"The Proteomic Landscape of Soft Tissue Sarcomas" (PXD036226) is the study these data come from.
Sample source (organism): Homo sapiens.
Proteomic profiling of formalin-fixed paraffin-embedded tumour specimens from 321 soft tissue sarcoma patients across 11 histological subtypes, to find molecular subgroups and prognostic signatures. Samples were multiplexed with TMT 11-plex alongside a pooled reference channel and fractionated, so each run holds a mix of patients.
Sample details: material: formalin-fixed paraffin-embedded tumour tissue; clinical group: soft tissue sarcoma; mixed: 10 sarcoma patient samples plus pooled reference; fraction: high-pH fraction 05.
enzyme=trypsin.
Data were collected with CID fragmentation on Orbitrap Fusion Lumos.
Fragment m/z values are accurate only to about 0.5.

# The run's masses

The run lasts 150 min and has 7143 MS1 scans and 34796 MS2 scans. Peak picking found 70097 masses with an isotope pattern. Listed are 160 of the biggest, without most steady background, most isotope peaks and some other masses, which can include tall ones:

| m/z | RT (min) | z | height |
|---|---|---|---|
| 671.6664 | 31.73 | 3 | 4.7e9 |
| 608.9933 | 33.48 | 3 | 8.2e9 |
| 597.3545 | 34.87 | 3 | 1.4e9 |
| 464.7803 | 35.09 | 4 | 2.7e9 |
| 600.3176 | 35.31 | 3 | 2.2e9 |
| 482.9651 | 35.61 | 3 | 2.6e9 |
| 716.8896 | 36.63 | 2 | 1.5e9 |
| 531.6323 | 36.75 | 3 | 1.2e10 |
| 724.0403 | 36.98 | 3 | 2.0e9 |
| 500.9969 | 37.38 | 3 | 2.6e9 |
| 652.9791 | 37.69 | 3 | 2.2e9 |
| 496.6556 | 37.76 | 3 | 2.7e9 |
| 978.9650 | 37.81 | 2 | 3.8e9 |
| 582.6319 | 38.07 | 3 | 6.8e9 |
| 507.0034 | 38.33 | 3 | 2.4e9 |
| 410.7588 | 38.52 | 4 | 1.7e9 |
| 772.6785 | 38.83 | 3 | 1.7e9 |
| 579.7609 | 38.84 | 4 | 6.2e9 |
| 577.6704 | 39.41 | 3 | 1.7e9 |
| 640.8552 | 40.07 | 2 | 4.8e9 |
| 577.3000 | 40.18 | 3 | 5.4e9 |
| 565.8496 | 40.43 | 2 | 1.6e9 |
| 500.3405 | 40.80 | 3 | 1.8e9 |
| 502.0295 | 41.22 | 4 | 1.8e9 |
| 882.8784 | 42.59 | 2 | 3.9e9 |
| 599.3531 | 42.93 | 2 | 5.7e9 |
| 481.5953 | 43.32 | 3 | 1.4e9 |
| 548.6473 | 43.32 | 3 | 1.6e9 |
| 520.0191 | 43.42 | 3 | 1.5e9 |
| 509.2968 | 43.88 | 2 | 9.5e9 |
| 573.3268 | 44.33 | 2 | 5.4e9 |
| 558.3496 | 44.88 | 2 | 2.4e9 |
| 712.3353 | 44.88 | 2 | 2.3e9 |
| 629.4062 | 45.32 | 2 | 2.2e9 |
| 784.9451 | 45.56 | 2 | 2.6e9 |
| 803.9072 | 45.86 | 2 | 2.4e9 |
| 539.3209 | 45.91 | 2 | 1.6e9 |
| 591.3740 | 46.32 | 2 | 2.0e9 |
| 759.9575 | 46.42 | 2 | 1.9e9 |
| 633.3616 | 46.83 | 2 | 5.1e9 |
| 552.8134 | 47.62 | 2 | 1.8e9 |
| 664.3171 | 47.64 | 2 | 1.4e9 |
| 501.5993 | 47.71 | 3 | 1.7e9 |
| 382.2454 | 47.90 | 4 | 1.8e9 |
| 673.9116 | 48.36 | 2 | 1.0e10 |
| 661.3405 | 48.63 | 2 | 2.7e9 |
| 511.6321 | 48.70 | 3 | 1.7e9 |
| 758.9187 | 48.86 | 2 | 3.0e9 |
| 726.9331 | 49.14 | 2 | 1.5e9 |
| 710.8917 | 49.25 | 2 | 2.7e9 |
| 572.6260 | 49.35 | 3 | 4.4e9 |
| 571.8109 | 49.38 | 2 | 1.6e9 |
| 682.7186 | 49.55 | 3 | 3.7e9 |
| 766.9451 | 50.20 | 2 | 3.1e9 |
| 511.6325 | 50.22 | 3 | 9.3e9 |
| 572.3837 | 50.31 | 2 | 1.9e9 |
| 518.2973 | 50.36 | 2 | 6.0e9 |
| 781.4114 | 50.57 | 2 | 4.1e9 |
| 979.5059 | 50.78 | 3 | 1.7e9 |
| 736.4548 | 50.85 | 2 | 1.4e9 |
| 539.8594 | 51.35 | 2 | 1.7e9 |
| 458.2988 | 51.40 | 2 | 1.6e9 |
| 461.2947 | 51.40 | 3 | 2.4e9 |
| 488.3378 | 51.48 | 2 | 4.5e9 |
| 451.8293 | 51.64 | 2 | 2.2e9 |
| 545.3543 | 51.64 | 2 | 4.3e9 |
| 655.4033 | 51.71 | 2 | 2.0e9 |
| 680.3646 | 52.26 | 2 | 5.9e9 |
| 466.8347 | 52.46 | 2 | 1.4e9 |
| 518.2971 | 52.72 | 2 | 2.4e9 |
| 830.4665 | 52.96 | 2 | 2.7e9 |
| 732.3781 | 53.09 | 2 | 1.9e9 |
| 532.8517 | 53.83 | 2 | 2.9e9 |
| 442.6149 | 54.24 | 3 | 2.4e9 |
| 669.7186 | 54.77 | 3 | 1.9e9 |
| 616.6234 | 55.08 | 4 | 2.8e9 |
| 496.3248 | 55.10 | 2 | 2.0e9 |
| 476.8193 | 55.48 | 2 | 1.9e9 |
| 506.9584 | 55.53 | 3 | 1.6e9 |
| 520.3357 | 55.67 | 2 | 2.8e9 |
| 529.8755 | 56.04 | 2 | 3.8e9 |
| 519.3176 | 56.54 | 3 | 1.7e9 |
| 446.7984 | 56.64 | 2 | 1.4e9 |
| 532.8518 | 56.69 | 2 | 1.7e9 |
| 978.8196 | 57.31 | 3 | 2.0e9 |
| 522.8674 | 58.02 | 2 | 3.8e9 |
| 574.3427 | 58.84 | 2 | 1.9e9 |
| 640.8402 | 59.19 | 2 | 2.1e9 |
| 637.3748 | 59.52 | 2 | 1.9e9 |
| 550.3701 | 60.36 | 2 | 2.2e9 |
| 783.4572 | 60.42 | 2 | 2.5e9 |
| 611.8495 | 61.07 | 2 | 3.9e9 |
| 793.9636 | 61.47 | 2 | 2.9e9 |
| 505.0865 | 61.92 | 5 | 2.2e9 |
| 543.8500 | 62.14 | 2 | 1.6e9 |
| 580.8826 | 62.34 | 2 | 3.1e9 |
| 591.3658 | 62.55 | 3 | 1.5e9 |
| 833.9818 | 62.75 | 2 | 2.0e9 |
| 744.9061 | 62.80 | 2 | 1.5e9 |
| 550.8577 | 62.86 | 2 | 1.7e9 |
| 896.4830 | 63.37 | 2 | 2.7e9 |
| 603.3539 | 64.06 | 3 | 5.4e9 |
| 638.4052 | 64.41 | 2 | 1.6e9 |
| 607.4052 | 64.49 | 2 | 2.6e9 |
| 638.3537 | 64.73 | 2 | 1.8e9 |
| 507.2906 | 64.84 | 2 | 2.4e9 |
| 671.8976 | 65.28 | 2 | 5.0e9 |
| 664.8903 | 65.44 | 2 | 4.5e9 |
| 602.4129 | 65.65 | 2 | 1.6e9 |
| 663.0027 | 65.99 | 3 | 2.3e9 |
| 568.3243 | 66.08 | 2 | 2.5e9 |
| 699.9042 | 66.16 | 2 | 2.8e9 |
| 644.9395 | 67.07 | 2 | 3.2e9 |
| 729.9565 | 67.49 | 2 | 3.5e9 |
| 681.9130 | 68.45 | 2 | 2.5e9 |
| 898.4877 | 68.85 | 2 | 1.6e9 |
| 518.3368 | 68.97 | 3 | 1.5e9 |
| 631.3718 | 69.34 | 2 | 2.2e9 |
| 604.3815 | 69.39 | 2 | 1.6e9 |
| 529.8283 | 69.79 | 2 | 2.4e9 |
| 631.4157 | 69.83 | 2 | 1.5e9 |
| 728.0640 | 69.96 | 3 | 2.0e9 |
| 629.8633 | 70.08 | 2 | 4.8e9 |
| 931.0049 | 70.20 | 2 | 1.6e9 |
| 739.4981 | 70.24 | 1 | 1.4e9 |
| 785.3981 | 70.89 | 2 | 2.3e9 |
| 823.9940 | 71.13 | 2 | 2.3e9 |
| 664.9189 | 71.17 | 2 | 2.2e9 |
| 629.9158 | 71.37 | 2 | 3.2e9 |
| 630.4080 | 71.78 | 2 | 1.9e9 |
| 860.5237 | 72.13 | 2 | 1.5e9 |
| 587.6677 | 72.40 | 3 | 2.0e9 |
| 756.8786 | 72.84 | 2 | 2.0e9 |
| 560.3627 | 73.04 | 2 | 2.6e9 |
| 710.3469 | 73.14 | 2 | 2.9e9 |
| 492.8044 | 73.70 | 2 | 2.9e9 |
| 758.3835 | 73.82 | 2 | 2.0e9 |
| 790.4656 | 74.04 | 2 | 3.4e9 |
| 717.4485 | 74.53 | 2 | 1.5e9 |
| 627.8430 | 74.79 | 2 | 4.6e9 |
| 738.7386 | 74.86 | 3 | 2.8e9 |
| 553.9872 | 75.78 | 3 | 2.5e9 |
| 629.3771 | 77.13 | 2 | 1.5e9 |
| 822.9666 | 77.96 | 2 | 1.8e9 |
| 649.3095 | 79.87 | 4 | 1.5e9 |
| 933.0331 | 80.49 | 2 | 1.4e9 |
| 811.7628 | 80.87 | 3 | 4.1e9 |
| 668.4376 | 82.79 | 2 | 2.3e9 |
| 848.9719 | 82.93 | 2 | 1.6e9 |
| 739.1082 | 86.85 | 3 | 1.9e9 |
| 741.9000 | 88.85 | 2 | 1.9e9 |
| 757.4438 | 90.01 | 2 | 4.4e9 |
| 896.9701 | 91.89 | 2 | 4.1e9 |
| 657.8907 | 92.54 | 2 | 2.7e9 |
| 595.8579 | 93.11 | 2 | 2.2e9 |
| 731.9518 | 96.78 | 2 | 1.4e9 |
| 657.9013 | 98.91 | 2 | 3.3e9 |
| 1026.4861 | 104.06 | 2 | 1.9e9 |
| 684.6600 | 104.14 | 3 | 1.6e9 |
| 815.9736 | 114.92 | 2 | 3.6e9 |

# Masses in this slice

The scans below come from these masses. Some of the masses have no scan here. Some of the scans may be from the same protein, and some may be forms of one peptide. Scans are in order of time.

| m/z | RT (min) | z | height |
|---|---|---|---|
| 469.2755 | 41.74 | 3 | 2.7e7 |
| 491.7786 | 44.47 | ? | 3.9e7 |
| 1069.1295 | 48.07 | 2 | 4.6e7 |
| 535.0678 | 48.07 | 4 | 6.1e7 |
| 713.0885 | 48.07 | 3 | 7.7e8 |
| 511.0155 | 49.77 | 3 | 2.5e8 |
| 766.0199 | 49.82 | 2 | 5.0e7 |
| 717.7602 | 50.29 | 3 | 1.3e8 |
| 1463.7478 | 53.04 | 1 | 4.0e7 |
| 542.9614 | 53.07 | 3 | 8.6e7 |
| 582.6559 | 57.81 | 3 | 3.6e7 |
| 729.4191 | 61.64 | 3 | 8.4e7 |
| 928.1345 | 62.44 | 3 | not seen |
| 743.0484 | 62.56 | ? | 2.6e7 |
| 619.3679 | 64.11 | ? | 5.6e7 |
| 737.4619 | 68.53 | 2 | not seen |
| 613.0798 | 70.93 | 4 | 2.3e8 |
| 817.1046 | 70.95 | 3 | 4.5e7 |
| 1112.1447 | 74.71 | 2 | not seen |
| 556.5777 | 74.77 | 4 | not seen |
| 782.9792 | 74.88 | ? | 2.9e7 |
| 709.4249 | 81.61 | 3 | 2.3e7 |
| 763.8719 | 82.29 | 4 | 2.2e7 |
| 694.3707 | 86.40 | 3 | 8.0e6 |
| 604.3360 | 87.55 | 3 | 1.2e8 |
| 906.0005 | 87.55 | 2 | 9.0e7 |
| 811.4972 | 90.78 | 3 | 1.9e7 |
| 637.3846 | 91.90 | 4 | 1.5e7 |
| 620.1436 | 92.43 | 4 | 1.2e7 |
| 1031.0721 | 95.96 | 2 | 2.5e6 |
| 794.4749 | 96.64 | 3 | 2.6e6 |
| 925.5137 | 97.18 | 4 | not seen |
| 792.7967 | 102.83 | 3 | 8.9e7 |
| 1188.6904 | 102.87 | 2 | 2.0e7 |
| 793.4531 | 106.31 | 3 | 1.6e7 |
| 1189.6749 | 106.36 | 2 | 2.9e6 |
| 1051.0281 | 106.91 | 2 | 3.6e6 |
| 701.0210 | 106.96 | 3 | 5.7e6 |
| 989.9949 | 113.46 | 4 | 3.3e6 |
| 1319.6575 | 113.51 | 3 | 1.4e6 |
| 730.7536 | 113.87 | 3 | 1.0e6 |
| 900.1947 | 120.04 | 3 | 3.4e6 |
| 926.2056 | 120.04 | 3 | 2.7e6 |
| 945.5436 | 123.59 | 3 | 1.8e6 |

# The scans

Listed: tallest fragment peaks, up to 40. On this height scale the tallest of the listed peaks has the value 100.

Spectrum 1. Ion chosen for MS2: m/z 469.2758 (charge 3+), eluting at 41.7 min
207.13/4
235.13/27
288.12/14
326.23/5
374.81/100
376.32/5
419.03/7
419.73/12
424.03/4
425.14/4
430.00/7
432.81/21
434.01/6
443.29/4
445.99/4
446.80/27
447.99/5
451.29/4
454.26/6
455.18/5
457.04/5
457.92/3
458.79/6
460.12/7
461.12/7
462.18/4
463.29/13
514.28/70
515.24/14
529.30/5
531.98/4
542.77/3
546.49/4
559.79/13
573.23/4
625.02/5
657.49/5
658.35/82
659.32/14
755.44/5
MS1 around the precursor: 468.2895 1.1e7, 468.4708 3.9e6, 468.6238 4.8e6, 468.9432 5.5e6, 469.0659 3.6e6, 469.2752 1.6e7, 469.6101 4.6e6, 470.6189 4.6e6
Possible peptides:
1. (tmt)-VTVEPHPELR	99%
Protein: Iron-sulfur cluster assembly factor IBA57, mitochondrial (IBA57, Q5T440)
Ions assigned: y2 = 288.12 | y6^2+ = 374.81 | b6^2+ = 446.80 | parent-H2O^3+ = 463.29 | y4 = 514.28 | y4 isotope = 515.24 | b3 = 529.30 | b8^2+ = 559.79 | b4 = 658.35 | b4 isotope = 659.32 | b5 = 755.44

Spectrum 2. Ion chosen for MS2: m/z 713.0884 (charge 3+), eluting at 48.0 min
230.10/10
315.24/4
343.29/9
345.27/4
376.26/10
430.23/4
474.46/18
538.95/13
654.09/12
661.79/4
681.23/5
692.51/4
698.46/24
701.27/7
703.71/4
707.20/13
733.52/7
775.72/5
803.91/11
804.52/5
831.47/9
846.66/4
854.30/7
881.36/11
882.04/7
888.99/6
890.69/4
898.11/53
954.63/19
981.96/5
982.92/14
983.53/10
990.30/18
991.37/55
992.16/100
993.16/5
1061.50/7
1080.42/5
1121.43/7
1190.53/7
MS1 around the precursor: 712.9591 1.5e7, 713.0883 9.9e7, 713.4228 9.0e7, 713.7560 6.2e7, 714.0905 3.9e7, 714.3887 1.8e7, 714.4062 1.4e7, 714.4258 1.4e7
Possible peptides:
1. (tmt)-ISTGGGETEETLK(tmt)K(tmt)	99%
Protein: Periostin (POSTN, Q15063)
Ions assigned: a1 = 315.24 | b1 = 343.29 | y1 = 376.26 | b2 = 430.23 | y4^2+ = 474.46 | y5^2+ = 538.95 | y7^2+ = 654.09 | parent-H2O^3+ = 707.20 | y2 = 733.52 | y10^2+ = 775.72 | y11^2+ = 803.91 | b7 = 831.47 | y3 = 846.66 | b13^2+ = 881.36 | y13-H2O^2+ = 888.99 | y13^2+ = 898.11 | b9 = 1061.50 | b10 = 1190.53

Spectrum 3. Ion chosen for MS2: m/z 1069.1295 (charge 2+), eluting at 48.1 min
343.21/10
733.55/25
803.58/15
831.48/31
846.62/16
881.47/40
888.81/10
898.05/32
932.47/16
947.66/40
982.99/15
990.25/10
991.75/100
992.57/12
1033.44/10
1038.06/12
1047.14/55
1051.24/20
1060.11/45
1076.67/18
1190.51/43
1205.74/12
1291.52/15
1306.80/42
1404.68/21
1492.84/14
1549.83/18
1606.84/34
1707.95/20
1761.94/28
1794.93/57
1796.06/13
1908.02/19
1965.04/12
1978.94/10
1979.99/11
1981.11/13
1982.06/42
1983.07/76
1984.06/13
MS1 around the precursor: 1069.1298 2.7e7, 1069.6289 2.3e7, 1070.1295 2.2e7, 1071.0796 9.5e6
The same neutral mass as scan 2, in a different charge state and at about the same time. Shared peaks include that scan's b1, b7, b10, b13^2+, y2, y3 and y13^2+.
Possible peptides:
1. (tmt)-ISTGGGETEETLK(tmt)K(tmt)	99%
Protein: Periostin (POSTN, Q15063)
Ions assigned: b1 = 343.21 | y2 = 733.55 | b7 = 831.48 | y3 = 846.62 | b13^2+ = 881.47 | y13^2+ = 898.05 | b8 = 932.47 | y4 = 947.66 | a9 = 1033.44 | parent-H2O^2+ = 1060.11 | y5 = 1076.67 | b10 = 1190.51 | y6 = 1205.74 | b11 = 1291.52 | y7 = 1306.80 | b12 = 1404.68 | y9 = 1492.84 | y10 = 1549.83 | y11 = 1606.84 | y12 = 1707.95 | b13 = 1761.94 | y13 = 1794.93 | y13 isotope = 1796.06

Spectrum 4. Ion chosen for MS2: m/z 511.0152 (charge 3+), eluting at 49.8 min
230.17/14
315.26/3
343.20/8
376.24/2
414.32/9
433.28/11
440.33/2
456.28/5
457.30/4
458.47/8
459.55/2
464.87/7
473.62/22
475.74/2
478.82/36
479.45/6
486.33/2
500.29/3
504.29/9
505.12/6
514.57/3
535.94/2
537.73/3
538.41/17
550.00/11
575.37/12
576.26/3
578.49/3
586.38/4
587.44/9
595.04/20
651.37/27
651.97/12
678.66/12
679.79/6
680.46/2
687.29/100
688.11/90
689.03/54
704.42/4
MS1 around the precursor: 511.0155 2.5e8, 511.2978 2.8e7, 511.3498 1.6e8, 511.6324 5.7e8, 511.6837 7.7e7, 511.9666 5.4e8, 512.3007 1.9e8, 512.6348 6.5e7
Possible peptides:
1. (tmt)-LIK(tmt)E(me)AAGK(tmt)	85%
2. other	15%
Protein: Aldehyde dehydrogenase 1A1 (ALDH1A1, P00352)
Ions assigned: a1 = 315.26 | b1 = 343.20 | y1 = 376.24 | y2 = 433.28 | b2 = 456.28 | b4^2+ = 478.82 | y3-H2O = 486.33 | y3 = 504.29 | y6^2+ = 538.41 | b6^2+ = 550.00 | y4 = 575.37 | y4 isotope = 576.26 | b7^2+ = 578.49 | y7^2+ = 595.04

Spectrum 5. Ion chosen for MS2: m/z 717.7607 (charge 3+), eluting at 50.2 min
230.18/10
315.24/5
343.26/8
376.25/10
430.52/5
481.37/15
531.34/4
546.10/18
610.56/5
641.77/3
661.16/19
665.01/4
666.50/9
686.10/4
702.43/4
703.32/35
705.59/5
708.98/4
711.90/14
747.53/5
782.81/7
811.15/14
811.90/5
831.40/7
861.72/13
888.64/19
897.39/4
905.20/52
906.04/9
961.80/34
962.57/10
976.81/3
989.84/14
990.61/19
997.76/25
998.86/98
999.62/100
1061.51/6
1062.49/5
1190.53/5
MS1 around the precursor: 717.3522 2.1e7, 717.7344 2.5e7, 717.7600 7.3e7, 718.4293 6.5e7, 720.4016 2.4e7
Possible peptides: unidentified

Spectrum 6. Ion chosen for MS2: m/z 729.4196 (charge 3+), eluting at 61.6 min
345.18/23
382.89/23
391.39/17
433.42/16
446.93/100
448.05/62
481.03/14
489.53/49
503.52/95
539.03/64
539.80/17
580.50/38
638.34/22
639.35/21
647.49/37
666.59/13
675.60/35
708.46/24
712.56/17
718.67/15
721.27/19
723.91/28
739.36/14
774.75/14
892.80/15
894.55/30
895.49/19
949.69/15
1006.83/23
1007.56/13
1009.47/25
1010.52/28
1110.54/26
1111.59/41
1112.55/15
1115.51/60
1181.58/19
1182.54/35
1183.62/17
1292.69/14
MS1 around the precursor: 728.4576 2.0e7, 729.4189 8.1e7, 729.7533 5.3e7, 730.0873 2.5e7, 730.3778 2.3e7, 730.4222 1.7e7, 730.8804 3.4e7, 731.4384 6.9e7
Possible peptides:
1. (tmt)-IIHGNQIATN(deam)GVVHVIDR	40%
2. other	60%
Protein: Periostin (POSTN, Q15063), if the peptide is right
Ions assigned: b5^2+ = 382.89 | b6^2+ = 446.93 | b7^2+ = 503.52 | b8^2+ = 539.03 | b9-H2O^2+ = 580.50 | b10-NH3^2+ or b10-H2O^2+ = 638.34 | y5 = 639.35 | b11^2+ = 675.60 | y6-NH3 = 721.27 | b13^2+ = 774.75 | b15^2+ = 892.80 | y8 = 894.55 | y8 isotope = 895.49 | b17^2+ = 1006.83 | y9 = 1009.47 | y10 = 1110.54 | y11 = 1181.58 | b10 = 1292.69

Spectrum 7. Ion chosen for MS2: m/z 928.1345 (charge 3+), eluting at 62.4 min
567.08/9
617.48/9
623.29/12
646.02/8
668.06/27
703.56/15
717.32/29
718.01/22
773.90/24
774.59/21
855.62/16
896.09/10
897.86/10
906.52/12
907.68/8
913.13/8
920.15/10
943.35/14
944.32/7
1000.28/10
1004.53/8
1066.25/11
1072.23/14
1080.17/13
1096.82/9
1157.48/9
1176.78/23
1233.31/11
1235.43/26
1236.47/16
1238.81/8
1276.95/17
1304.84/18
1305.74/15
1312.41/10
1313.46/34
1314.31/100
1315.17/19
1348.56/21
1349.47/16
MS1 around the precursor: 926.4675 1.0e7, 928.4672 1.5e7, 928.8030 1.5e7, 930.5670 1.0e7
Possible peptides:
1. (tmt)-SIC(cam)GQK(tmt)TTVLYEC(cam)C(cam)PGYMR picked at isotope +1	99%
Protein: Periostin (POSTN, Q15063)
Ions assigned: b6^2+ = 567.08 | b7^2+ = 617.48 | y5 = 623.29 | b8^2+ = 668.06 | b9^2+ = 717.32 | b10^2+ = 773.90 | b11^2+ = 855.62 | b12^2+ = 920.15 | y7 = 943.35 | y7 isotope = 944.32 | b13^2+ = 1000.28 | y8 = 1072.23 | b14^2+ = 1080.17 | y16^2+ = 1096.82 | y17^2+ = 1176.78 | y18^2+ = 1233.31 | y9 = 1235.43 | y9 isotope = 1236.47 | b17^2+ = 1238.81 | y10 = 1348.56 | y10 isotope = 1349.47

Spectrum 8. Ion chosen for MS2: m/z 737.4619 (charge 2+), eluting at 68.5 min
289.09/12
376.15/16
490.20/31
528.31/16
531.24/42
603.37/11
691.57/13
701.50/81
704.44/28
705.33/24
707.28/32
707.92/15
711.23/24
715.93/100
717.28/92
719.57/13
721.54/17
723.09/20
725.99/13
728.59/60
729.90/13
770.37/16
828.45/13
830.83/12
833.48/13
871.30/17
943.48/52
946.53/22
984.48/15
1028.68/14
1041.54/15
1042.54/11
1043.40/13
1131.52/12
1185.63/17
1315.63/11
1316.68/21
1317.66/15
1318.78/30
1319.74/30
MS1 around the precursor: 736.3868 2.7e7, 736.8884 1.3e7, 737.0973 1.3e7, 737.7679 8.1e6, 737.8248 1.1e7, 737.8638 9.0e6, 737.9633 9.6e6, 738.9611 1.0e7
Possible peptides:
1. (tmt)-GQILETIGGK(tmt)	99%
Protein: Periostin (POSTN, Q15063)
Ions assigned: y1 = 376.15 | y3 = 490.20 | b3 = 528.31 | y4 = 603.37 | y5 = 704.44 | parent-H2O^2+ = 728.59 | b5 = 770.37 | y6 = 833.48 | b6 = 871.30 | y7 = 946.53 | b7 = 984.48 | b8 = 1041.54

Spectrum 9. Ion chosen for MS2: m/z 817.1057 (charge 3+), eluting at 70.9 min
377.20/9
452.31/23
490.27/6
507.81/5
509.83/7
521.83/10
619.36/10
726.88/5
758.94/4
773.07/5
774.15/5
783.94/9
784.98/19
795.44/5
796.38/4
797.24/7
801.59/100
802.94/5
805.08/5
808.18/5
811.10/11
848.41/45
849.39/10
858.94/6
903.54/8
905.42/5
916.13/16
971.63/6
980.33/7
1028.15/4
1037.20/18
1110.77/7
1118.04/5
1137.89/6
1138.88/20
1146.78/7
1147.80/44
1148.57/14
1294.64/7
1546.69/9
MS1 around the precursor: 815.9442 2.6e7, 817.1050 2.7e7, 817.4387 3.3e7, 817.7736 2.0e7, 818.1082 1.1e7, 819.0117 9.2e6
Possible peptides:
1. (tmt)-FIEGGDGHLFEDEEIK(tmt)R	99%
Protein: Periostin (POSTN, Q15063)
Ions assigned: b1 = 377.20 | y5^2+ = 452.31 | b2 = 490.27 | b8^2+ = 521.83 | b3 = 619.36 | y10^2+ = 773.07 | y11^2+ = 801.59 | parent-H2O^3+ = 811.10 | b6 = 848.41 | b6 isotope = 849.39 | y12^2+ = 858.94 | y5 = 903.54 | b7 = 905.42 | y14^2+ = 916.13 | y15-H2O^2+ = 971.63 | y15^2+ = 980.33 | y16-H2O^2+ = 1028.15 | y16^2+ = 1037.20 | y7 = 1147.80 | y8 = 1294.64 | b12 = 1546.69

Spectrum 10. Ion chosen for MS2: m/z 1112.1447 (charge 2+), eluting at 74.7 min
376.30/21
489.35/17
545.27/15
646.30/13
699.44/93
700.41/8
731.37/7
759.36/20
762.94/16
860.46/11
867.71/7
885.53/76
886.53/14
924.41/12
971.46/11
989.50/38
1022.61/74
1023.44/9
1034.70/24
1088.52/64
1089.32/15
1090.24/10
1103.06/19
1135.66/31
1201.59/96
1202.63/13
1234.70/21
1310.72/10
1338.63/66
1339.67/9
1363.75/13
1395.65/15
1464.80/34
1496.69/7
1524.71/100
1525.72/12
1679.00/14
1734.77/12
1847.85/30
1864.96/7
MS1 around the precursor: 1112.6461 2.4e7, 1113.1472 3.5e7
Possible peptides:
1. (tmt)-EGETITEVIHGEPIIK(tmt)	99%
Protein: Periostin (POSTN, Q15063)
Ions assigned: y1 = 376.30 | y2 = 489.35 | b3 = 545.27 | b4 = 646.30 | y4 = 699.44 | y4 isotope = 700.41 | a5 = 731.37 | b5 = 759.36 | b12^2+ = 762.94 | b6 = 860.46 | y6 = 885.53 | y6 isotope = 886.53 | b7-H2O = 971.46 | b7 = 989.50 | y7 = 1022.61 | y7 isotope = 1023.44 | b8 = 1088.52 | b8 isotope = 1089.32 | parent-H2O^2+ = 1103.06 | y8 = 1135.66 | b9 = 1201.59 | b9 isotope = 1202.63 | y9 = 1234.70 | a10 = 1310.72 | b10 = 1338.63 | b10 isotope = 1339.67 | y10 = 1363.75 | b11 = 1395.65 | y11 = 1464.80 | a12 = 1496.69 | b12 = 1524.71 | b12 isotope = 1525.72 | y13 = 1679.00 | b14 = 1734.77 | b15 = 1847.85 | y15 = 1864.96

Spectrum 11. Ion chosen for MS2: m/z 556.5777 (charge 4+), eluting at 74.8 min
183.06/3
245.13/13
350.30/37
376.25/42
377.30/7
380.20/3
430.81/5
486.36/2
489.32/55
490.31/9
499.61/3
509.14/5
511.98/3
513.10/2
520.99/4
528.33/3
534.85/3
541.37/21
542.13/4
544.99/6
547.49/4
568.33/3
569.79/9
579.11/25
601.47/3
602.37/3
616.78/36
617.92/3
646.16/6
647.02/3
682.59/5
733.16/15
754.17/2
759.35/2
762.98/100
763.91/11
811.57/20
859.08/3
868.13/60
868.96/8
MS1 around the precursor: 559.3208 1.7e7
The same neutral mass as scan 10, in a different charge state and at about the same time. The peaks in common include scan 10's b4, b5, b12^2+, y1 and y2.
Possible peptides:
1. (tmt)-EGETITEVIHGEPIIK(tmt)	99%
Protein: Periostin (POSTN, Q15063)
Ions assigned: y2^2+ = 245.13 | y4^2+ = 350.30 | y1 = 376.25 | y1 isotope = 377.30 | y2 = 489.32 | y2 isotope = 490.31 | y8^2+ = 568.33 | b9^2+ = 601.47 | b4 = 646.16 | b4 isotope = 647.02 | y11^2+ = 733.16 | b5 = 759.35 | b12^2+ = 762.98 | b13^2+ = 811.57 | b14^2+ = 868.13

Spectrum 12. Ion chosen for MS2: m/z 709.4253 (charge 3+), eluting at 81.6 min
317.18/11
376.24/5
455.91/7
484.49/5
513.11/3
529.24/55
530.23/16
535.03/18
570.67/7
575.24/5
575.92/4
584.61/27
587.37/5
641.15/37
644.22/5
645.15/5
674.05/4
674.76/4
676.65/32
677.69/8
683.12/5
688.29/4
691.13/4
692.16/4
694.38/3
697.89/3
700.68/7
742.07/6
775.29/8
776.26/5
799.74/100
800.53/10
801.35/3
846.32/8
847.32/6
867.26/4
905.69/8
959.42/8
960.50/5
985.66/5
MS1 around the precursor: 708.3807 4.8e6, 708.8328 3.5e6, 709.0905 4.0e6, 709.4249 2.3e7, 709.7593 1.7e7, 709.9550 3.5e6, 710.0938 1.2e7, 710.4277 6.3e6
Possible peptides:
1. (tmt)-K(tmt)PLIGTVLAMDPDAAR	99%
Protein: Cadherin-5 (CDH5, P33151)
Ions assigned: y3 = 317.18 | b4^2+ = 455.91 | b5^2+ = 484.49 | y5 = 529.24 | y5 isotope = 530.23 | b6^2+ = 535.03 | b7^2+ = 584.61 | b1 = 587.37 | b8^2+ = 641.15 | y6 = 644.22 | b9^2+ = 676.65 | b10^2+ = 742.07 | y7 = 775.29 | y7 isotope = 776.26 | b11^2+ = 799.74 | y8 = 846.32 | b13^2+ = 905.69 | y9 = 959.42 | y9 isotope = 960.50

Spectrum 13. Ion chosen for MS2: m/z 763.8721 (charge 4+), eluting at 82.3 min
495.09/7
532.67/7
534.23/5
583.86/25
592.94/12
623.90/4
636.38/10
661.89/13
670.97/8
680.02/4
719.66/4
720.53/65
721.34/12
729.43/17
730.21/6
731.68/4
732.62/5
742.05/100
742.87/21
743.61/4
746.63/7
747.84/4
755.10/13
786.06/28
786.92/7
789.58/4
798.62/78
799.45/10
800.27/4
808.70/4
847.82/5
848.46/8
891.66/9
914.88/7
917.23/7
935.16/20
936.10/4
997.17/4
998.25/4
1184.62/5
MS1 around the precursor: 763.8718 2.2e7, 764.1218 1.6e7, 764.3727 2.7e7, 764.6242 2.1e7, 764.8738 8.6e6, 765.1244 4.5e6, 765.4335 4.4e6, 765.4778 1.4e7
Possible peptides:
1. (tmt)-DLC(cam)GC(cam)YSVSSVLPGC(cam)AEPWN(deam)HGK(tmt)	70%
2. other	30%
Protein: Immunoglobulin heavy constant alpha 1 (IGHA1, P01876), if the peptide is right
Ions assigned: b8^2+ = 592.94 | b9^2+ = 636.38 | b11-H2O^2+ = 720.53 | b11^2+ = 729.43 | y11^2+ = 742.05 | b12^2+ = 786.06 | y12^2+ = 798.62 | y14^2+ = 891.66 | y15^2+ = 935.16

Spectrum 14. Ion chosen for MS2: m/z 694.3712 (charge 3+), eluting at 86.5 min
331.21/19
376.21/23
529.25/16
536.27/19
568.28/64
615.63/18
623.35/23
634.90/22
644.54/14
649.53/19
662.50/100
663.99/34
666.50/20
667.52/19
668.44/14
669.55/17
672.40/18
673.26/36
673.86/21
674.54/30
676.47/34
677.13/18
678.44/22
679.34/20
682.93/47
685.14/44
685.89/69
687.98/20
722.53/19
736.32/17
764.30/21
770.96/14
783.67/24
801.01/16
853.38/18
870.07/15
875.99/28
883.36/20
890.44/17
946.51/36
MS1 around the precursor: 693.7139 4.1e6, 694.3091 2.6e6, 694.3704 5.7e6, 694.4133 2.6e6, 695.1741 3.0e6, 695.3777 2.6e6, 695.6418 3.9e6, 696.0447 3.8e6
Possible peptides:
1. (tmt)-YN(deam)DFLHDPLSLC(cam)K(tmt)	95%
Protein: Putative phospholipase B-like 2 (PLBD2, Q8NHP8)
Ions assigned: y1 = 376.21 | y2 = 536.27 | b7^2+ = 568.28 | b3 = 623.35 | b9^2+ = 673.26 | y4 = 736.32 | b11-H2O^2+ = 764.30 | b12^2+ = 853.38 | b5 = 883.36 | y6 = 946.51

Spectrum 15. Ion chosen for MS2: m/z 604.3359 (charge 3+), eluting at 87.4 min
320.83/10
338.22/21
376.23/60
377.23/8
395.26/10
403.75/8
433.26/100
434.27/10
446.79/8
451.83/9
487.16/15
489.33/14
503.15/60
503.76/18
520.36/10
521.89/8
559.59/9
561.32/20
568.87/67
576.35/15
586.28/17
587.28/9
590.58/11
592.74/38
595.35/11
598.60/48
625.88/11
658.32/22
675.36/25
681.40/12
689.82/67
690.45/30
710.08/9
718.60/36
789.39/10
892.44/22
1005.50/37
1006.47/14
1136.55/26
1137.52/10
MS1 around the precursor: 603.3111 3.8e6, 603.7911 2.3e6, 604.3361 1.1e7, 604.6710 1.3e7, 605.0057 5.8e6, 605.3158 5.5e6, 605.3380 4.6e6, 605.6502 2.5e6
Possible peptides:
1. (tmt)-ISEAFDLMNQGK(tmt)	99%
Protein: All-trans-retinol dehydrogenase [NAD(+)] ADH4 (ADH4, P08319)
Ions assigned: y4^2+ = 338.22 | y1 = 376.23 | y1 isotope = 377.23 | y5^2+ = 403.75 | y2 = 433.26 | y2 isotope = 434.27 | b6^2+ = 446.79 | b7^2+ = 503.15 | y3 = 561.32 | b8^2+ = 568.87 | parent-H2O^3+ = 598.60 | b9^2+ = 625.88 | y4-NH3 = 658.32 | y4 = 675.36 | b10^2+ = 689.82 | b11^2+ = 718.60 | y5-NH3 = 789.39 | b6 = 892.44 | b7 = 1005.50 | b7 isotope = 1006.47 | b8 = 1136.55 | b8 isotope = 1137.52

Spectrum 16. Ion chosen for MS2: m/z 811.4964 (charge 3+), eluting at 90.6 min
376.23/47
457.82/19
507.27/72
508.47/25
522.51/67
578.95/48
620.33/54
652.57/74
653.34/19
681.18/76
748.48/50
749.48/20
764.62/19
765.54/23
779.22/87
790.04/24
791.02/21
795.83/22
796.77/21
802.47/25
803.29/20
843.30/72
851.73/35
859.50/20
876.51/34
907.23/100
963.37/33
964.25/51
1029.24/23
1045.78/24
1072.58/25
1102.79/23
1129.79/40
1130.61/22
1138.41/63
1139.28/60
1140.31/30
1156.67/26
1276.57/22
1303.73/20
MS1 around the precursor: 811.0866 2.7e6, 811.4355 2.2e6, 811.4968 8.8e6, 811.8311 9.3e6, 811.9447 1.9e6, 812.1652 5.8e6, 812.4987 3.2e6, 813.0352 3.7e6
Possible peptides:
1. (tmt)-IAK(tmt)E(me)EIFGPVQQIMK(tmt)	80%
2. (tmt)-IAK(tmt)EE(me)IFGPVQQIMK(tmt)	5%
3. other	15%
Positional isomers that this scan does not fully resolve.
Protein: Aldehyde dehydrogenase 1A1 (ALDH1A1, P00352)
Ions assigned for the leading candidate: y1 = 376.23 | b4^2+ = 457.82 | y2 = 507.27 | y2 isotope = 508.47 | b5^2+ = 522.51 | b6^2+ = 578.95 | y3 = 620.33 | b7^2+ = 652.57 | b8^2+ = 681.18 | y4 = 748.48 | y4 isotope = 749.48 | b10^2+ = 779.22 | b11^2+ = 843.30 | y5-NH3 = 859.50 | y5 = 876.51 | b12^2+ = 907.23 | b13^2+ = 963.37 | b14^2+ = 1029.24 | y14^2+ = 1045.78 | y7 = 1072.58 | b6 = 1156.67 | y9 = 1276.57 | b7 = 1303.73

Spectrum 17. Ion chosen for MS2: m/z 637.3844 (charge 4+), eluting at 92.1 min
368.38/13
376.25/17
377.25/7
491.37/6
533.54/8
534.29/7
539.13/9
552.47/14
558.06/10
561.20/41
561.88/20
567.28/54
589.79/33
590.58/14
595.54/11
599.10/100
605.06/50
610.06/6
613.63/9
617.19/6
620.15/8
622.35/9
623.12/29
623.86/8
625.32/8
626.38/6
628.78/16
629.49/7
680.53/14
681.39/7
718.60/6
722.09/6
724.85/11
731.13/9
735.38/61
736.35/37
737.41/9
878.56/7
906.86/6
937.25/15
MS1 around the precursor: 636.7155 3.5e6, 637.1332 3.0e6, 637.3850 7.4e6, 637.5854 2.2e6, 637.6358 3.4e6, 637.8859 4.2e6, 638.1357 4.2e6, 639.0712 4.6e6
Possible peptides:
1. (tmt)-K(tmt)FNLDALVTHTLPFDK(tmt)	95%
Protein: All-trans-retinol dehydrogenase [NAD(+)] ADH4 (ADH4, P08319)
Ions assigned: y1 = 376.25 | y2 = 491.37 | b5^2+ = 539.13 | y13^3+ or b11^3+ = 567.28 | y14^3+ or b12^3+ = 605.06 | b8^2+ = 680.53 | b9-H2O^2+ = 722.09 | b9^2+ = 731.13 | y4 = 735.38 | y4 isotope = 736.35

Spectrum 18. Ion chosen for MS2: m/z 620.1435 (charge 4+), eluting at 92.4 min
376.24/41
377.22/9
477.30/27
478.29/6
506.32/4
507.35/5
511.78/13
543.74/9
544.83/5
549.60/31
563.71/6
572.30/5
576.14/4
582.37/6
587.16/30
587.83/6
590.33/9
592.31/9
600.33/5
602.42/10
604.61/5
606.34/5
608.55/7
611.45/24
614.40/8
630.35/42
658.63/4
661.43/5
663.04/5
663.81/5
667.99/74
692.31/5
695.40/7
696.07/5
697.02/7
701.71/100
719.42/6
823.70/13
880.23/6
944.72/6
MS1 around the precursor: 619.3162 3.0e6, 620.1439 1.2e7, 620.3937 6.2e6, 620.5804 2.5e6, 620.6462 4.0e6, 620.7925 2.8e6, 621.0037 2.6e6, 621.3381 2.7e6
Possible peptides:
1. (tmt)-DLHK(tmt)PIQE(me)VIIELTK(tmt)	45%
2. (tmt)-D(me)LHK(tmt)PIQEVIIELTK(tmt)	35%
3. other	20%
Positional isomers that this scan does not fully resolve.
Protein: All-trans-retinol dehydrogenase [NAD(+)] ADH4 (ADH4, P08319)
Ions assigned for the leading candidate: y1 = 376.24 | y1 isotope = 377.22 | y2 = 477.30 | y2 isotope = 478.29 | b9^3+ = 511.78 | b10^3+ = 549.60 | y3-H2O = 572.30 | b11^3+ = 587.16 | y3 = 590.33 | b12^3+ = 630.35 | y9^2+ = 658.63 | b13^3+ = 667.99 | b14^3+ = 701.71 | y4 = 719.42 | b10^2+ = 823.70 | b11^2+ = 880.23 | b12^2+ = 944.72

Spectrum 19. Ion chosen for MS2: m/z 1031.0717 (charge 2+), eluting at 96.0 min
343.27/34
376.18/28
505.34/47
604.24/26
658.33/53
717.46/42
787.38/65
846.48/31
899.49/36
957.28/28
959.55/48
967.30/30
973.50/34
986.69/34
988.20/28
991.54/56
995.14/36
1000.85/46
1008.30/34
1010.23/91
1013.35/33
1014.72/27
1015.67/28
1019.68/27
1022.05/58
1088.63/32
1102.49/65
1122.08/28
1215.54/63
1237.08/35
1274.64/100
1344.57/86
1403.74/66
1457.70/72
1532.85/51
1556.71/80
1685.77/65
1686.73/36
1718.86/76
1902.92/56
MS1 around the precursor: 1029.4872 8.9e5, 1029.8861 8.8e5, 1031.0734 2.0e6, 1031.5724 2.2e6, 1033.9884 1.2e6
Possible peptides:
1. (tmt)-LWEEGEELELVEK(tmt)	99%
Protein: Urokinase plasminogen activator surface receptor (PLAUR, Q03405)
Ions assigned: b1 = 343.27 | y1 = 376.18 | y2 = 505.34 | y3 = 604.24 | b3 = 658.33 | y4 = 717.46 | b4 = 787.38 | y5 = 846.48 | y6 = 959.55 | b6 = 973.50 | parent-H2O^2+ = 1022.05 | y7 = 1088.63 | b7 = 1102.49 | b8 = 1215.54 | y9 = 1274.64 | b9 = 1344.57 | y10 = 1403.74 | b10 = 1457.70 | y11 = 1532.85 | b11 = 1556.71 | b12 = 1685.77 | b12 isotope = 1686.73 | y12 = 1718.86

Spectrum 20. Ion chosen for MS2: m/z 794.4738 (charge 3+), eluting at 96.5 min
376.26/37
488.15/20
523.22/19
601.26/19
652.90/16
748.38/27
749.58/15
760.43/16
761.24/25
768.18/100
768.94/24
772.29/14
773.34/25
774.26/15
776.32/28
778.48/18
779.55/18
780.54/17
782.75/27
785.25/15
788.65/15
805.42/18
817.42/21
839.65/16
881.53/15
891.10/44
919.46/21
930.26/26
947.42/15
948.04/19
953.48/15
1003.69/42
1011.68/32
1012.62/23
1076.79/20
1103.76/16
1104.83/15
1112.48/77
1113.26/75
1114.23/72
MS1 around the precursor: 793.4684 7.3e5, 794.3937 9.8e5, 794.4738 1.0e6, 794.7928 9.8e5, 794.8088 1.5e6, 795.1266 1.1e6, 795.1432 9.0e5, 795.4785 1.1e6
Possible peptides:
1. (tmt)-EEIFGPVQQIMK(tmt)FK(tmt)	99%
Protein: Aldehyde dehydrogenase 1A1 (ALDH1A1, P00352)
Ions assigned: y1 = 376.26 | b2 = 488.15 | y2 = 523.22 | b3 = 601.26 | b4 = 748.38 | b5 = 805.42 | y10^2+ = 817.42 | y11^2+ = 891.10 | b12^2+ = 930.26 | y12^2+ = 948.04 | b13^2+ = 1003.69 | y4 = 1011.68 | y4 isotope = 1012.62

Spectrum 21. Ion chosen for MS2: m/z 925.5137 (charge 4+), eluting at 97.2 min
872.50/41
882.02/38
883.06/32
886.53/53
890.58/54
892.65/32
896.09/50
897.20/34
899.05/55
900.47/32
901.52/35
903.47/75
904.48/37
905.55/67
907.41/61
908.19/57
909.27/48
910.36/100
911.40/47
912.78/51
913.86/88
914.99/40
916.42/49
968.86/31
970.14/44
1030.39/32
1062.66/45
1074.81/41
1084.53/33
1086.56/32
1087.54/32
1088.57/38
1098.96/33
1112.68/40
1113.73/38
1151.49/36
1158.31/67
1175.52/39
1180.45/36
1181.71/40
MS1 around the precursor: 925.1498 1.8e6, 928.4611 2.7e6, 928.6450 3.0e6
Possible peptides: no reliable match

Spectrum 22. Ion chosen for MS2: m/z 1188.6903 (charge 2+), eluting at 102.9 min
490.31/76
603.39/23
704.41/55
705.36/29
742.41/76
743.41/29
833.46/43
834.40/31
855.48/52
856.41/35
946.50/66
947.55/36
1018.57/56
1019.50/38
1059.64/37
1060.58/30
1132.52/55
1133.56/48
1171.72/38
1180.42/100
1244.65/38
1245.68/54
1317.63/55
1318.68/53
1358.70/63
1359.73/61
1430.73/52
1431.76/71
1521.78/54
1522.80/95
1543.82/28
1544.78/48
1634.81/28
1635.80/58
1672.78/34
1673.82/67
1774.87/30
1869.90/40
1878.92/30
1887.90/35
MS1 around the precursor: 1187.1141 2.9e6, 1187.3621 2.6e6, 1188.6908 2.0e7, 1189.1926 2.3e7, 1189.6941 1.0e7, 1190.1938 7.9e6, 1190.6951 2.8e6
Relative to scan 8, this peptide measures about 902.46 Da heavier. The peaks in common include scan 8's y3, y4, y5, y6 and y7. Shifted by that mass: that scan's b3 to 1430.73 (b11 here), b5 to 1672.78 (b13 here).
Possible peptides:
1. (tmt)-VGLNELYNGQILETIGGK(tmt)	99%
Protein: Periostin (POSTN, Q15063)
Ions assigned: y3 = 490.31 | y4 = 603.39 | y5 = 704.41 | y5 isotope = 705.36 | b5 = 742.41 | b5 isotope = 743.41 | y6 = 833.46 | b6 = 855.48 | b6 isotope = 856.41 | y7 = 946.50 | y7 isotope = 947.55 | b7 = 1018.57 | b7 isotope = 1019.50 | y8 = 1059.64 | y8 isotope = 1060.58 | b8 = 1132.52 | b8 isotope = 1133.56 | y10 = 1244.65 | b10 = 1317.63 | b10 isotope = 1318.68 | y11 = 1358.70 | y11 isotope = 1359.73 | b11 = 1430.73 | y12 = 1521.78 | b12 = 1543.82 | y13 = 1634.81 | b13 = 1672.78

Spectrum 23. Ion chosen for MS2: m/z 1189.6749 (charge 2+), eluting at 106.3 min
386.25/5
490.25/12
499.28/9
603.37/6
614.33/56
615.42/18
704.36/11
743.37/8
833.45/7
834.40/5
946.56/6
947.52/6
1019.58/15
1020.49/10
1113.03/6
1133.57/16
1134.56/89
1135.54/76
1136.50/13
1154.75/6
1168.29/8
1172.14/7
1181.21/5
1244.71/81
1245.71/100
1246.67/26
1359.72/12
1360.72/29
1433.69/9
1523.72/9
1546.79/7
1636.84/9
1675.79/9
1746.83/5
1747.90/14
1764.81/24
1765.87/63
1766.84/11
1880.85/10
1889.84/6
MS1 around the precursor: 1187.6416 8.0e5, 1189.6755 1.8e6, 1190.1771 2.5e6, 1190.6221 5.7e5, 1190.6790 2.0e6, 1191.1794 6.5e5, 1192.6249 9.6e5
Against scan 22, this peptide measures about 1.97 Da heavier. Shared peaks include that scan's y3, y4, y5, y6, y7 and y10.
Possible peptides:
1. (tmt)-VGLN(deam)ELYN(deam)GQILETIGGK(tmt)	95%
Protein: Periostin (POSTN, Q15063)
Ions assigned: b2 = 386.25 | y3 = 490.25 | b3 = 499.28 | y4 = 603.37 | b4 = 614.33 | b4 isotope = 615.42 | y5 = 704.36 | b5 = 743.37 | y6 = 833.45 | y7 = 946.56 | b7 = 1019.58 | b7 isotope = 1020.49 | b8 = 1134.56 | b8 isotope = 1135.54 | y10 = 1244.71 | y11 = 1359.72 | y14-H2O = 1746.83 | y14-NH3 or a14 = 1747.90 | y14 = 1764.81

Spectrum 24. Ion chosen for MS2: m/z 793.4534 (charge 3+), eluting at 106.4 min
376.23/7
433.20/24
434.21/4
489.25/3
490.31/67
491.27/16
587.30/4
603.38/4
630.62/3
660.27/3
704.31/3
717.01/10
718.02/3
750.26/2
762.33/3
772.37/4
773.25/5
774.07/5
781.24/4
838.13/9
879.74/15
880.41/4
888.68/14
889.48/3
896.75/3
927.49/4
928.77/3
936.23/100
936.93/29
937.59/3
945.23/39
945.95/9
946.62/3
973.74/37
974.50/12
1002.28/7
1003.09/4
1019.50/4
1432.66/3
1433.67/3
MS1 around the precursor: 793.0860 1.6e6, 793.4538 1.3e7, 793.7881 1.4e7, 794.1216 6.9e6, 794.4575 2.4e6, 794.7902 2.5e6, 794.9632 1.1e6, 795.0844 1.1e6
The same neutral mass as scan 23, at another charge and at about the same time. Shared peaks include that scan's b7, y3, y4, y5 and y7.
Possible peptides:
1. (tmt)-VGLN(deam)ELYN(deam)GQILETIGGK(tmt)	75%
2. (tmt)-VGLNELYN(deam)GQ(deam)ILETIGGK(tmt)	5%
3. other	20%
Positional isomers that this scan does not fully resolve.
Protein: Periostin (POSTN, Q15063)
Ions assigned for the leading candidate: y1 = 376.23 | y2 = 433.20 | y2 isotope = 434.21 | y3 = 490.31 | y3 isotope = 491.27 | b9-H2O^2+ = 587.30 | y4 = 603.38 | b10^2+ = 660.27 | y5 = 704.31 | b11^2+ = 717.01 | b13^2+ = 838.13 | b14-H2O^2+ = 879.74 | b14^2+ = 888.68 | b15-H2O^2+ = 936.23 | b15^2+ = 945.23 | y7 = 946.62 | b16^2+ = 973.74 | b7 = 1019.50 | b11 = 1432.66 | b11 isotope = 1433.67

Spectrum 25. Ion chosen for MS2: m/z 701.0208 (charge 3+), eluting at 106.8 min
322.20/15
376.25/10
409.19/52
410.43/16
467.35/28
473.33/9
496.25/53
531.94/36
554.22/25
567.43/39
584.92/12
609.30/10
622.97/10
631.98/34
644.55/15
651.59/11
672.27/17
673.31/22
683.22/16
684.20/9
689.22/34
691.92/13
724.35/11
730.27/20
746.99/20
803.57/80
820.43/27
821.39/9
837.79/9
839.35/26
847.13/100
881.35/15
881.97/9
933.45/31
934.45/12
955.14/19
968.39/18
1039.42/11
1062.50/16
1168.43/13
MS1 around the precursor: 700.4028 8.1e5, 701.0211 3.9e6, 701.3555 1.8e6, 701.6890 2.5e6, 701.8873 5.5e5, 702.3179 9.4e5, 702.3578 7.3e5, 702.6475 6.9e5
Possible peptides:
1. (tmt)-SIQDFIEAEDDLSSFR	99%
Protein: Periostin (POSTN, Q15063)
Ions assigned: y2 = 322.20 | y3 = 409.19 | b6^2+ = 467.35 | y4 = 496.25 | b7^2+ = 531.94 | b8^2+ = 567.43 | y10^2+ = 584.92 | y5 = 609.30 | b9-H2O^2+ = 622.97 | b9^2+ = 631.98 | b4 = 673.31 | b10^2+ = 689.22 | y6 = 724.35 | b11^2+ = 746.99 | b12^2+ = 803.57 | b5 = 820.43 | y7 = 839.35 | b13^2+ = 847.13 | b14-H2O^2+ = 881.35 | b6 = 933.45 | b6 isotope = 934.45 | b15-H2O^2+ = 955.14 | y8 = 968.39 | y9 = 1039.42 | b7 = 1062.50 | y10 = 1168.43

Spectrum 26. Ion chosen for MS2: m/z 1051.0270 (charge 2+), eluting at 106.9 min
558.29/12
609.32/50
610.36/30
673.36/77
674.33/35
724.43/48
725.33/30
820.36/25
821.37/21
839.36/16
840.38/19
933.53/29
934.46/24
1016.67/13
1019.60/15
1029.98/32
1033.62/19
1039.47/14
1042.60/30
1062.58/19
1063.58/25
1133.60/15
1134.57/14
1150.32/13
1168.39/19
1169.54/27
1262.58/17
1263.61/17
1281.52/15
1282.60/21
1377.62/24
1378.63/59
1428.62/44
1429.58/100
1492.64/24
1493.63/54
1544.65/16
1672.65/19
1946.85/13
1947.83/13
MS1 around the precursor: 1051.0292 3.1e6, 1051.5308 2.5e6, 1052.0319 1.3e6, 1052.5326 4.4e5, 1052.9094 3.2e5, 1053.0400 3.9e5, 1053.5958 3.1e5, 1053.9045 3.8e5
Same neutral mass as scan 25, at another charge and at about the same time. The peaks in common include that scan's b5, b6, b7, y5, y6, y7, y9 and y10.
Possible peptides:
1. (tmt)-SIQDFIEAEDDLSSFR	99%
Protein: Periostin (POSTN, Q15063)
Ions assigned: b3 = 558.29 | y5 = 609.32 | b4 = 673.36 | b4 isotope = 674.33 | y6 = 724.43 | b5 = 820.36 | y7 = 839.36 | b6 = 933.53 | y9 = 1039.47 | b7 = 1062.58 | b8 = 1133.60 | y10 = 1168.39 | b9 = 1262.58 | y11-H2O = 1263.61 | y11 = 1281.52 | b10 = 1377.62 | y12 = 1428.62 | b11 = 1492.64

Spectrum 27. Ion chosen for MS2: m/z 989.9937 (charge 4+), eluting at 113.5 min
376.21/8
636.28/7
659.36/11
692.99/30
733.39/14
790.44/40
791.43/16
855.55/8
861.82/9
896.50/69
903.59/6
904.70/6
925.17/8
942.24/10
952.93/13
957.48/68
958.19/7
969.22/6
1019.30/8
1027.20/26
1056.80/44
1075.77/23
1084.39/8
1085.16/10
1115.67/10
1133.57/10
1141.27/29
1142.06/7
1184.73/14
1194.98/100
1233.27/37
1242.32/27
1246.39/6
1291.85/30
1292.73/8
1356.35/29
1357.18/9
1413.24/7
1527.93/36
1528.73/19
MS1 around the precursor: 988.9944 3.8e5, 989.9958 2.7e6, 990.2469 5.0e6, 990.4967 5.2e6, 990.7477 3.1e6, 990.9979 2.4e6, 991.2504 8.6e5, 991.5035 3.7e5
Possible peptides:
1. (tmt)-EPWDGRDGELPVEDDIDLSDVELDDLGK(tmt)DEL	99%
Protein: Protein disulfide-isomerase A6 (PDIA6, Q15084)
Ions assigned: y3 = 376.21 | b9^2+ = 636.28 | b10^2+ = 692.99 | y4 = 733.39 | y5 = 790.44 | y5 isotope = 791.43 | b13^2+ = 855.55 | y6 = 903.59 | y15^2+ = 952.93 | b16^2+ = 1027.20 | b17^2+ = 1084.39 | y18-H2O^2+ or y8-H2O = 1115.67 | y8 = 1133.57 | b18^2+ = 1141.27 | b19^2+ = 1184.73 | b28^3+ = 1194.98 | b29^3+ or b20-H2O^2+ = 1233.27 | b20^2+ = 1242.32 | b21^2+ = 1291.85 | b22^2+ = 1356.35 | b25^2+ = 1527.93

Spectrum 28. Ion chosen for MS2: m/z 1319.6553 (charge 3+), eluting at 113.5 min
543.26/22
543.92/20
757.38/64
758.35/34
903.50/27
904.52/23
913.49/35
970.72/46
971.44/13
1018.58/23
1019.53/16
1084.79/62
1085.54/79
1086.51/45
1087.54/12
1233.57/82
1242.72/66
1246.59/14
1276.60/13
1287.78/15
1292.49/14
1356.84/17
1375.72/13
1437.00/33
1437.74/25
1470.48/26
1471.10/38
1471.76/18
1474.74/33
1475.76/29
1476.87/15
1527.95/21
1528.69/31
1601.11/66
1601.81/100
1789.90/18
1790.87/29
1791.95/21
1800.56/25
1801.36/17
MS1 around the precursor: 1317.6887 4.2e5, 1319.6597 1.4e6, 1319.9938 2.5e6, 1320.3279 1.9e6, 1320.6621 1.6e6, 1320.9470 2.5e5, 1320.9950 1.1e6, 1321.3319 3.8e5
Same neutral mass as scan 27, in a different charge state and at about the same time. Shared peaks include that scan's b17^2+, b25^2+ and y6.
Possible peptides:
1. (tmt)-EPWDGRDGELPVEDDIDLSDVELDDLGK(tmt)DEL	90%
Protein: Protein disulfide-isomerase A6 (PDIA6, Q15084)
Ions assigned: b7^2+ = 543.26 | b4 = 757.38 | b4 isotope = 758.35 | y6 = 903.50 | b15^2+ = 970.72 | y7 = 1018.58 | y7 isotope = 1019.53 | b17^2+ = 1084.79 | b7 = 1085.54 | b7 isotope = 1086.51 | y9 = 1246.59 | y10 = 1375.72 | y24^2+ = 1437.00 | b24^2+ = 1470.48 | y11 = 1474.74 | y11 isotope = 1475.76 | b25^2+ = 1527.95 | y27^2+ = 1601.11 | y14 = 1789.90

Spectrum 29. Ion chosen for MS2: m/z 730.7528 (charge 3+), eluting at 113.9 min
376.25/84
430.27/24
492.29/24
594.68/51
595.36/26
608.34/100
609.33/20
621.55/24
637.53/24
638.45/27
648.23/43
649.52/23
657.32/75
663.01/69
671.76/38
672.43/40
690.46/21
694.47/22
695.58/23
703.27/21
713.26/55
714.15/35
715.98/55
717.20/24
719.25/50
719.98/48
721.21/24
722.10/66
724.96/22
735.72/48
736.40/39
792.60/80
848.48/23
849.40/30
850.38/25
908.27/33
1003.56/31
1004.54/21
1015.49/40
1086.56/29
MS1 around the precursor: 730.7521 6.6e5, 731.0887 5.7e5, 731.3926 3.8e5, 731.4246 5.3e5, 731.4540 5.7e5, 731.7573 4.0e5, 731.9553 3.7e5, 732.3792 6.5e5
Possible peptides:
1. (tmt)-FN(deam)LDALVTHTLPFDK(tmt)	65%
2. other	35%
Protein: All-trans-retinol dehydrogenase [NAD(+)] ADH4 (ADH4, P08319), if the peptide is right
Ions assigned: y1 = 376.25 | b2 = 492.29 | y8^2+ = 594.68 | b9^2+ = 621.55 | y3 = 638.45 | b10^2+ = 671.76 | b4-NH3 = 703.27 | parent-H2O^3+ = 724.96 | y11^2+ = 736.40 | y5 = 848.48 | b14^2+ = 908.27 | b7 = 1003.56 | b7 isotope = 1004.54 | y7 = 1086.56

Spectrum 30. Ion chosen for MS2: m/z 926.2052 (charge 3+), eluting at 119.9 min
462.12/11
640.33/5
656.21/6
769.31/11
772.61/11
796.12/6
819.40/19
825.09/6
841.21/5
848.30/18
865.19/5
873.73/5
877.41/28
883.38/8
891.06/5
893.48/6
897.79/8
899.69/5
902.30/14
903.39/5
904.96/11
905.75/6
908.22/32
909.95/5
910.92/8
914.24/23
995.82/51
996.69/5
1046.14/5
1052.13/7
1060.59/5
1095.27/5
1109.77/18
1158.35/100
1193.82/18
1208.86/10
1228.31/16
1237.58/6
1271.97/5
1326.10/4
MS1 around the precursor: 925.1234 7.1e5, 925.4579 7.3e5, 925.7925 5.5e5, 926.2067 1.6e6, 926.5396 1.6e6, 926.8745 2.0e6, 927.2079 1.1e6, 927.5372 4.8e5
Possible peptides:
1. (ac)-SSSGTPDLPVLLTDLK(tmt)IQYTK(tmt)	90%
Protein: Aldehyde dehydrogenase 1A1 (ALDH1A1, P00352)
Ions assigned: b5 = 462.12 | y3 = 640.33 | b8-H2O = 769.31 | y16^3+ = 772.61 | y18-H2O^3+ = 819.40 | y10^2+ = 841.21 | y19-H2O^3+ = 848.30 | y20-H2O^3+ = 877.41 | y20^3+ = 883.38 | y11^2+ = 897.79 | y13^2+ = 995.82 | y14^2+ = 1052.13 | y15^2+ = 1109.77 | y16^2+ = 1158.35 | y17^2+ = 1208.86 | y18-H2O^2+ = 1228.31 | y18^2+ = 1237.58

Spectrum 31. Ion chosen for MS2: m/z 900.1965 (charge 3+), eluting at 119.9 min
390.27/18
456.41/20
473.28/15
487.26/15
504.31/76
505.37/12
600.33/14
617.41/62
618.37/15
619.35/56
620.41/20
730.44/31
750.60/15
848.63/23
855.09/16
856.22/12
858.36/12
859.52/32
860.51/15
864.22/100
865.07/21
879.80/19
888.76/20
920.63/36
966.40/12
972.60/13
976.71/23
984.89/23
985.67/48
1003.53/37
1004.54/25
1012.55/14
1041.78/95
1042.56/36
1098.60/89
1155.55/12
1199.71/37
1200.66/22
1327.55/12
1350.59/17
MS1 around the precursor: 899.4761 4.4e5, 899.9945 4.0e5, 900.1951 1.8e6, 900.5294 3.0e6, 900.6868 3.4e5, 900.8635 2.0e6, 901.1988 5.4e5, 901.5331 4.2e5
Possible peptides: unassigned

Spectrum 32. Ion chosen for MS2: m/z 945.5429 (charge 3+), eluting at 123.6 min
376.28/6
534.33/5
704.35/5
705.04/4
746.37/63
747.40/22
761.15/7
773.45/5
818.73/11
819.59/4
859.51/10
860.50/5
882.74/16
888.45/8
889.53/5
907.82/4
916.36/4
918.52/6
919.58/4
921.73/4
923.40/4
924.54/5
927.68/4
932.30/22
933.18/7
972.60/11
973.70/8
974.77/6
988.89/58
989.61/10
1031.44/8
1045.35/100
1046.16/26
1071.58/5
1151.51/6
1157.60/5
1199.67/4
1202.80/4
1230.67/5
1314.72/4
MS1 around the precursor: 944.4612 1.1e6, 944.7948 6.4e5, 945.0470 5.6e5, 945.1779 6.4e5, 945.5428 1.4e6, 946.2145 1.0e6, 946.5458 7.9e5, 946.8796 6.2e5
Possible peptides:
1. (tmt)-DIVTN(deam)N(deam)GVIHLIDQVLIPDSAK(tmt)	95%
Protein: Periostin (POSTN, Q15063)
Ions assigned: y1 = 376.28 | y3 = 534.33 | b11^2+ = 704.35 | y5 = 746.37 | y5 isotope = 747.40 | b12^2+ = 761.15 | b5 = 773.45 | b13^2+ = 818.73 | y6 = 859.51 | y6 isotope = 860.50 | b14^2+ = 882.74 | b6 = 888.45 | b6 isotope = 889.53 | b15^2+ = 932.30 | y7 = 972.60 | y7 isotope = 973.70 | b16^2+ = 988.89 | b17^2+ = 1045.35 | y8 = 1071.58 | b9 = 1157.60 | y9 = 1199.67 | y10 = 1314.72

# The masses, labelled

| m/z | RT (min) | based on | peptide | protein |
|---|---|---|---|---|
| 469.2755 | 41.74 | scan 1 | (tmt)-VTVEPHPELR | IBA57 |
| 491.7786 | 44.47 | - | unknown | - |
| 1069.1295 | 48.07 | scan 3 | (tmt)-ISTGGGETEETLK(tmt)K(tmt) | POSTN |
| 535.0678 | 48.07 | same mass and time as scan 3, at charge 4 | (tmt)-ISTGGGETEETLK(tmt)K(tmt) | POSTN |
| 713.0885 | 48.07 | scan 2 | (tmt)-ISTGGGETEETLK(tmt)K(tmt) | POSTN |
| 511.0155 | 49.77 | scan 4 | (tmt)-LIK(tmt)E(me)AAGK(tmt) | ALDH1A1 |
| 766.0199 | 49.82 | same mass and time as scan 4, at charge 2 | (tmt)-LIK(tmt)E(me)AAGK(tmt) | ALDH1A1 |
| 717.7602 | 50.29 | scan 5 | unknown | - |
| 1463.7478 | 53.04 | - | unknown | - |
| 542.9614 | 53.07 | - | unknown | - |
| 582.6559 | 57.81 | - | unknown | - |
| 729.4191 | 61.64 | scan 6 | (tmt)-IIHGNQIATN(deam)GVVHVIDR (only a guess) | POSTN, if the peptide is right |
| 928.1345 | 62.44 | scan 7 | (tmt)-SIC(cam)GQK(tmt)TTVLYEC(cam)C(cam)PGYMR picked at isotope +1 | POSTN |
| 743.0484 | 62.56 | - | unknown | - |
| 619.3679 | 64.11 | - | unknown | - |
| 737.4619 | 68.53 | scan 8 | (tmt)-GQILETIGGK(tmt) | POSTN |
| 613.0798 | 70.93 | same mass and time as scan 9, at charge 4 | (tmt)-FIEGGDGHLFEDEEIK(tmt)R | POSTN |
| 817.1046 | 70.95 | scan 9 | (tmt)-FIEGGDGHLFEDEEIK(tmt)R | POSTN |
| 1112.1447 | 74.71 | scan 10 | (tmt)-EGETITEVIHGEPIIK(tmt) | POSTN |
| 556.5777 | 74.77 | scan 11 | (tmt)-EGETITEVIHGEPIIK(tmt) | POSTN |
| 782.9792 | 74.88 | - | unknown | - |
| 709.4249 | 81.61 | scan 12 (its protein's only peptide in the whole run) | (tmt)-K(tmt)PLIGTVLAMDPDAAR | CDH5 (rests on one peptide) |
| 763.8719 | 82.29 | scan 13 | (tmt)-DLC(cam)GC(cam)YSVSSVLPGC(cam)AEPWN(deam)HGK(tmt) (uncertain) | IGHA1, if the peptide is right |
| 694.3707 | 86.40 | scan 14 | (tmt)-YN(deam)DFLHDPLSLC(cam)K(tmt) | PLBD2 |
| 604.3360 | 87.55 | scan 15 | (tmt)-ISEAFDLMNQGK(tmt) | ADH4 |
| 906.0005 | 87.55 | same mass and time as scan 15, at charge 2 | (tmt)-ISEAFDLMNQGK(tmt) | ADH4 |
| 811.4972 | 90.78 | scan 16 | (tmt)-IAK(tmt)E(me)EIFGPVQQIMK(tmt) (site uncertain) | ALDH1A1 |
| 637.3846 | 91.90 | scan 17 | (tmt)-K(tmt)FNLDALVTHTLPFDK(tmt) | ADH4 |
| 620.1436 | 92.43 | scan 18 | (tmt)-DLHK(tmt)PIQE(me)VIIELTK(tmt) (site uncertain) | ADH4 |
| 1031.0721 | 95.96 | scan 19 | (tmt)-LWEEGEELELVEK(tmt) | PLAUR |
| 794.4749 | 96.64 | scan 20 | (tmt)-EEIFGPVQQIMK(tmt)FK(tmt) | ALDH1A1 |
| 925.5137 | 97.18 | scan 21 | unknown | - |
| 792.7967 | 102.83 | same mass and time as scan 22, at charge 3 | (tmt)-VGLNELYNGQILETIGGK(tmt) | POSTN |
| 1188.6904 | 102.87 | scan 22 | (tmt)-VGLNELYNGQILETIGGK(tmt) | POSTN |
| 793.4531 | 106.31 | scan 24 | (tmt)-VGLN(deam)ELYN(deam)GQILETIGGK(tmt) (site uncertain) | POSTN |
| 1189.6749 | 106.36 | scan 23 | (tmt)-VGLN(deam)ELYN(deam)GQILETIGGK(tmt) | POSTN |
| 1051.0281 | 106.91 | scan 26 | (tmt)-SIQDFIEAEDDLSSFR | POSTN |
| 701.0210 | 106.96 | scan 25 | (tmt)-SIQDFIEAEDDLSSFR | POSTN |
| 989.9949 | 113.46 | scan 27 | (tmt)-EPWDGRDGELPVEDDIDLSDVELDDLGK(tmt)DEL | PDIA6 |
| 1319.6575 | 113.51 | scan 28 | (tmt)-EPWDGRDGELPVEDDIDLSDVELDDLGK(tmt)DEL | PDIA6 |
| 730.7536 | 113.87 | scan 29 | (tmt)-FN(deam)LDALVTHTLPFDK(tmt) (uncertain) | ADH4, if the peptide is right |
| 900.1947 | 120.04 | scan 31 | unknown | - |
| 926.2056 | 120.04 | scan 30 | (ac)-SSSGTPDLPVLLTDLK(tmt)IQYTK(tmt) | ALDH1A1 |
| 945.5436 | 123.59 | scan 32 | (tmt)-DIVTN(deam)N(deam)GVIHLIDQVLIPDSAK(tmt) | POSTN |

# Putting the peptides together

- Scans 2, 3, 7, 8, 9, 10, 11, 22, 23, 24, 25, 26 and 32: 8 peptides of Periostin (POSTN, Q15063). These scans cover residues 67-85, 236-251, 350-371, 438-455, 716-731, 765-778 and 790-806 of its 836 residues. Scan 6 may belong here too.
- Scans 4, 16, 20 and 30: 4 peptides of Aldehyde dehydrogenase 1A1 (ALDH1A1, P00352). These scans cover residues 2-22, 253-260 and 396-412 of its 501 residues.
- Scans 15, 17 and 18: 3 peptides of All-trans-retinol dehydrogenase [NAD(+)] ADH4 (ADH4, P08319). These scans cover residues 251-265 and 345-372 of its 380 residues. Scan 29 may belong here too.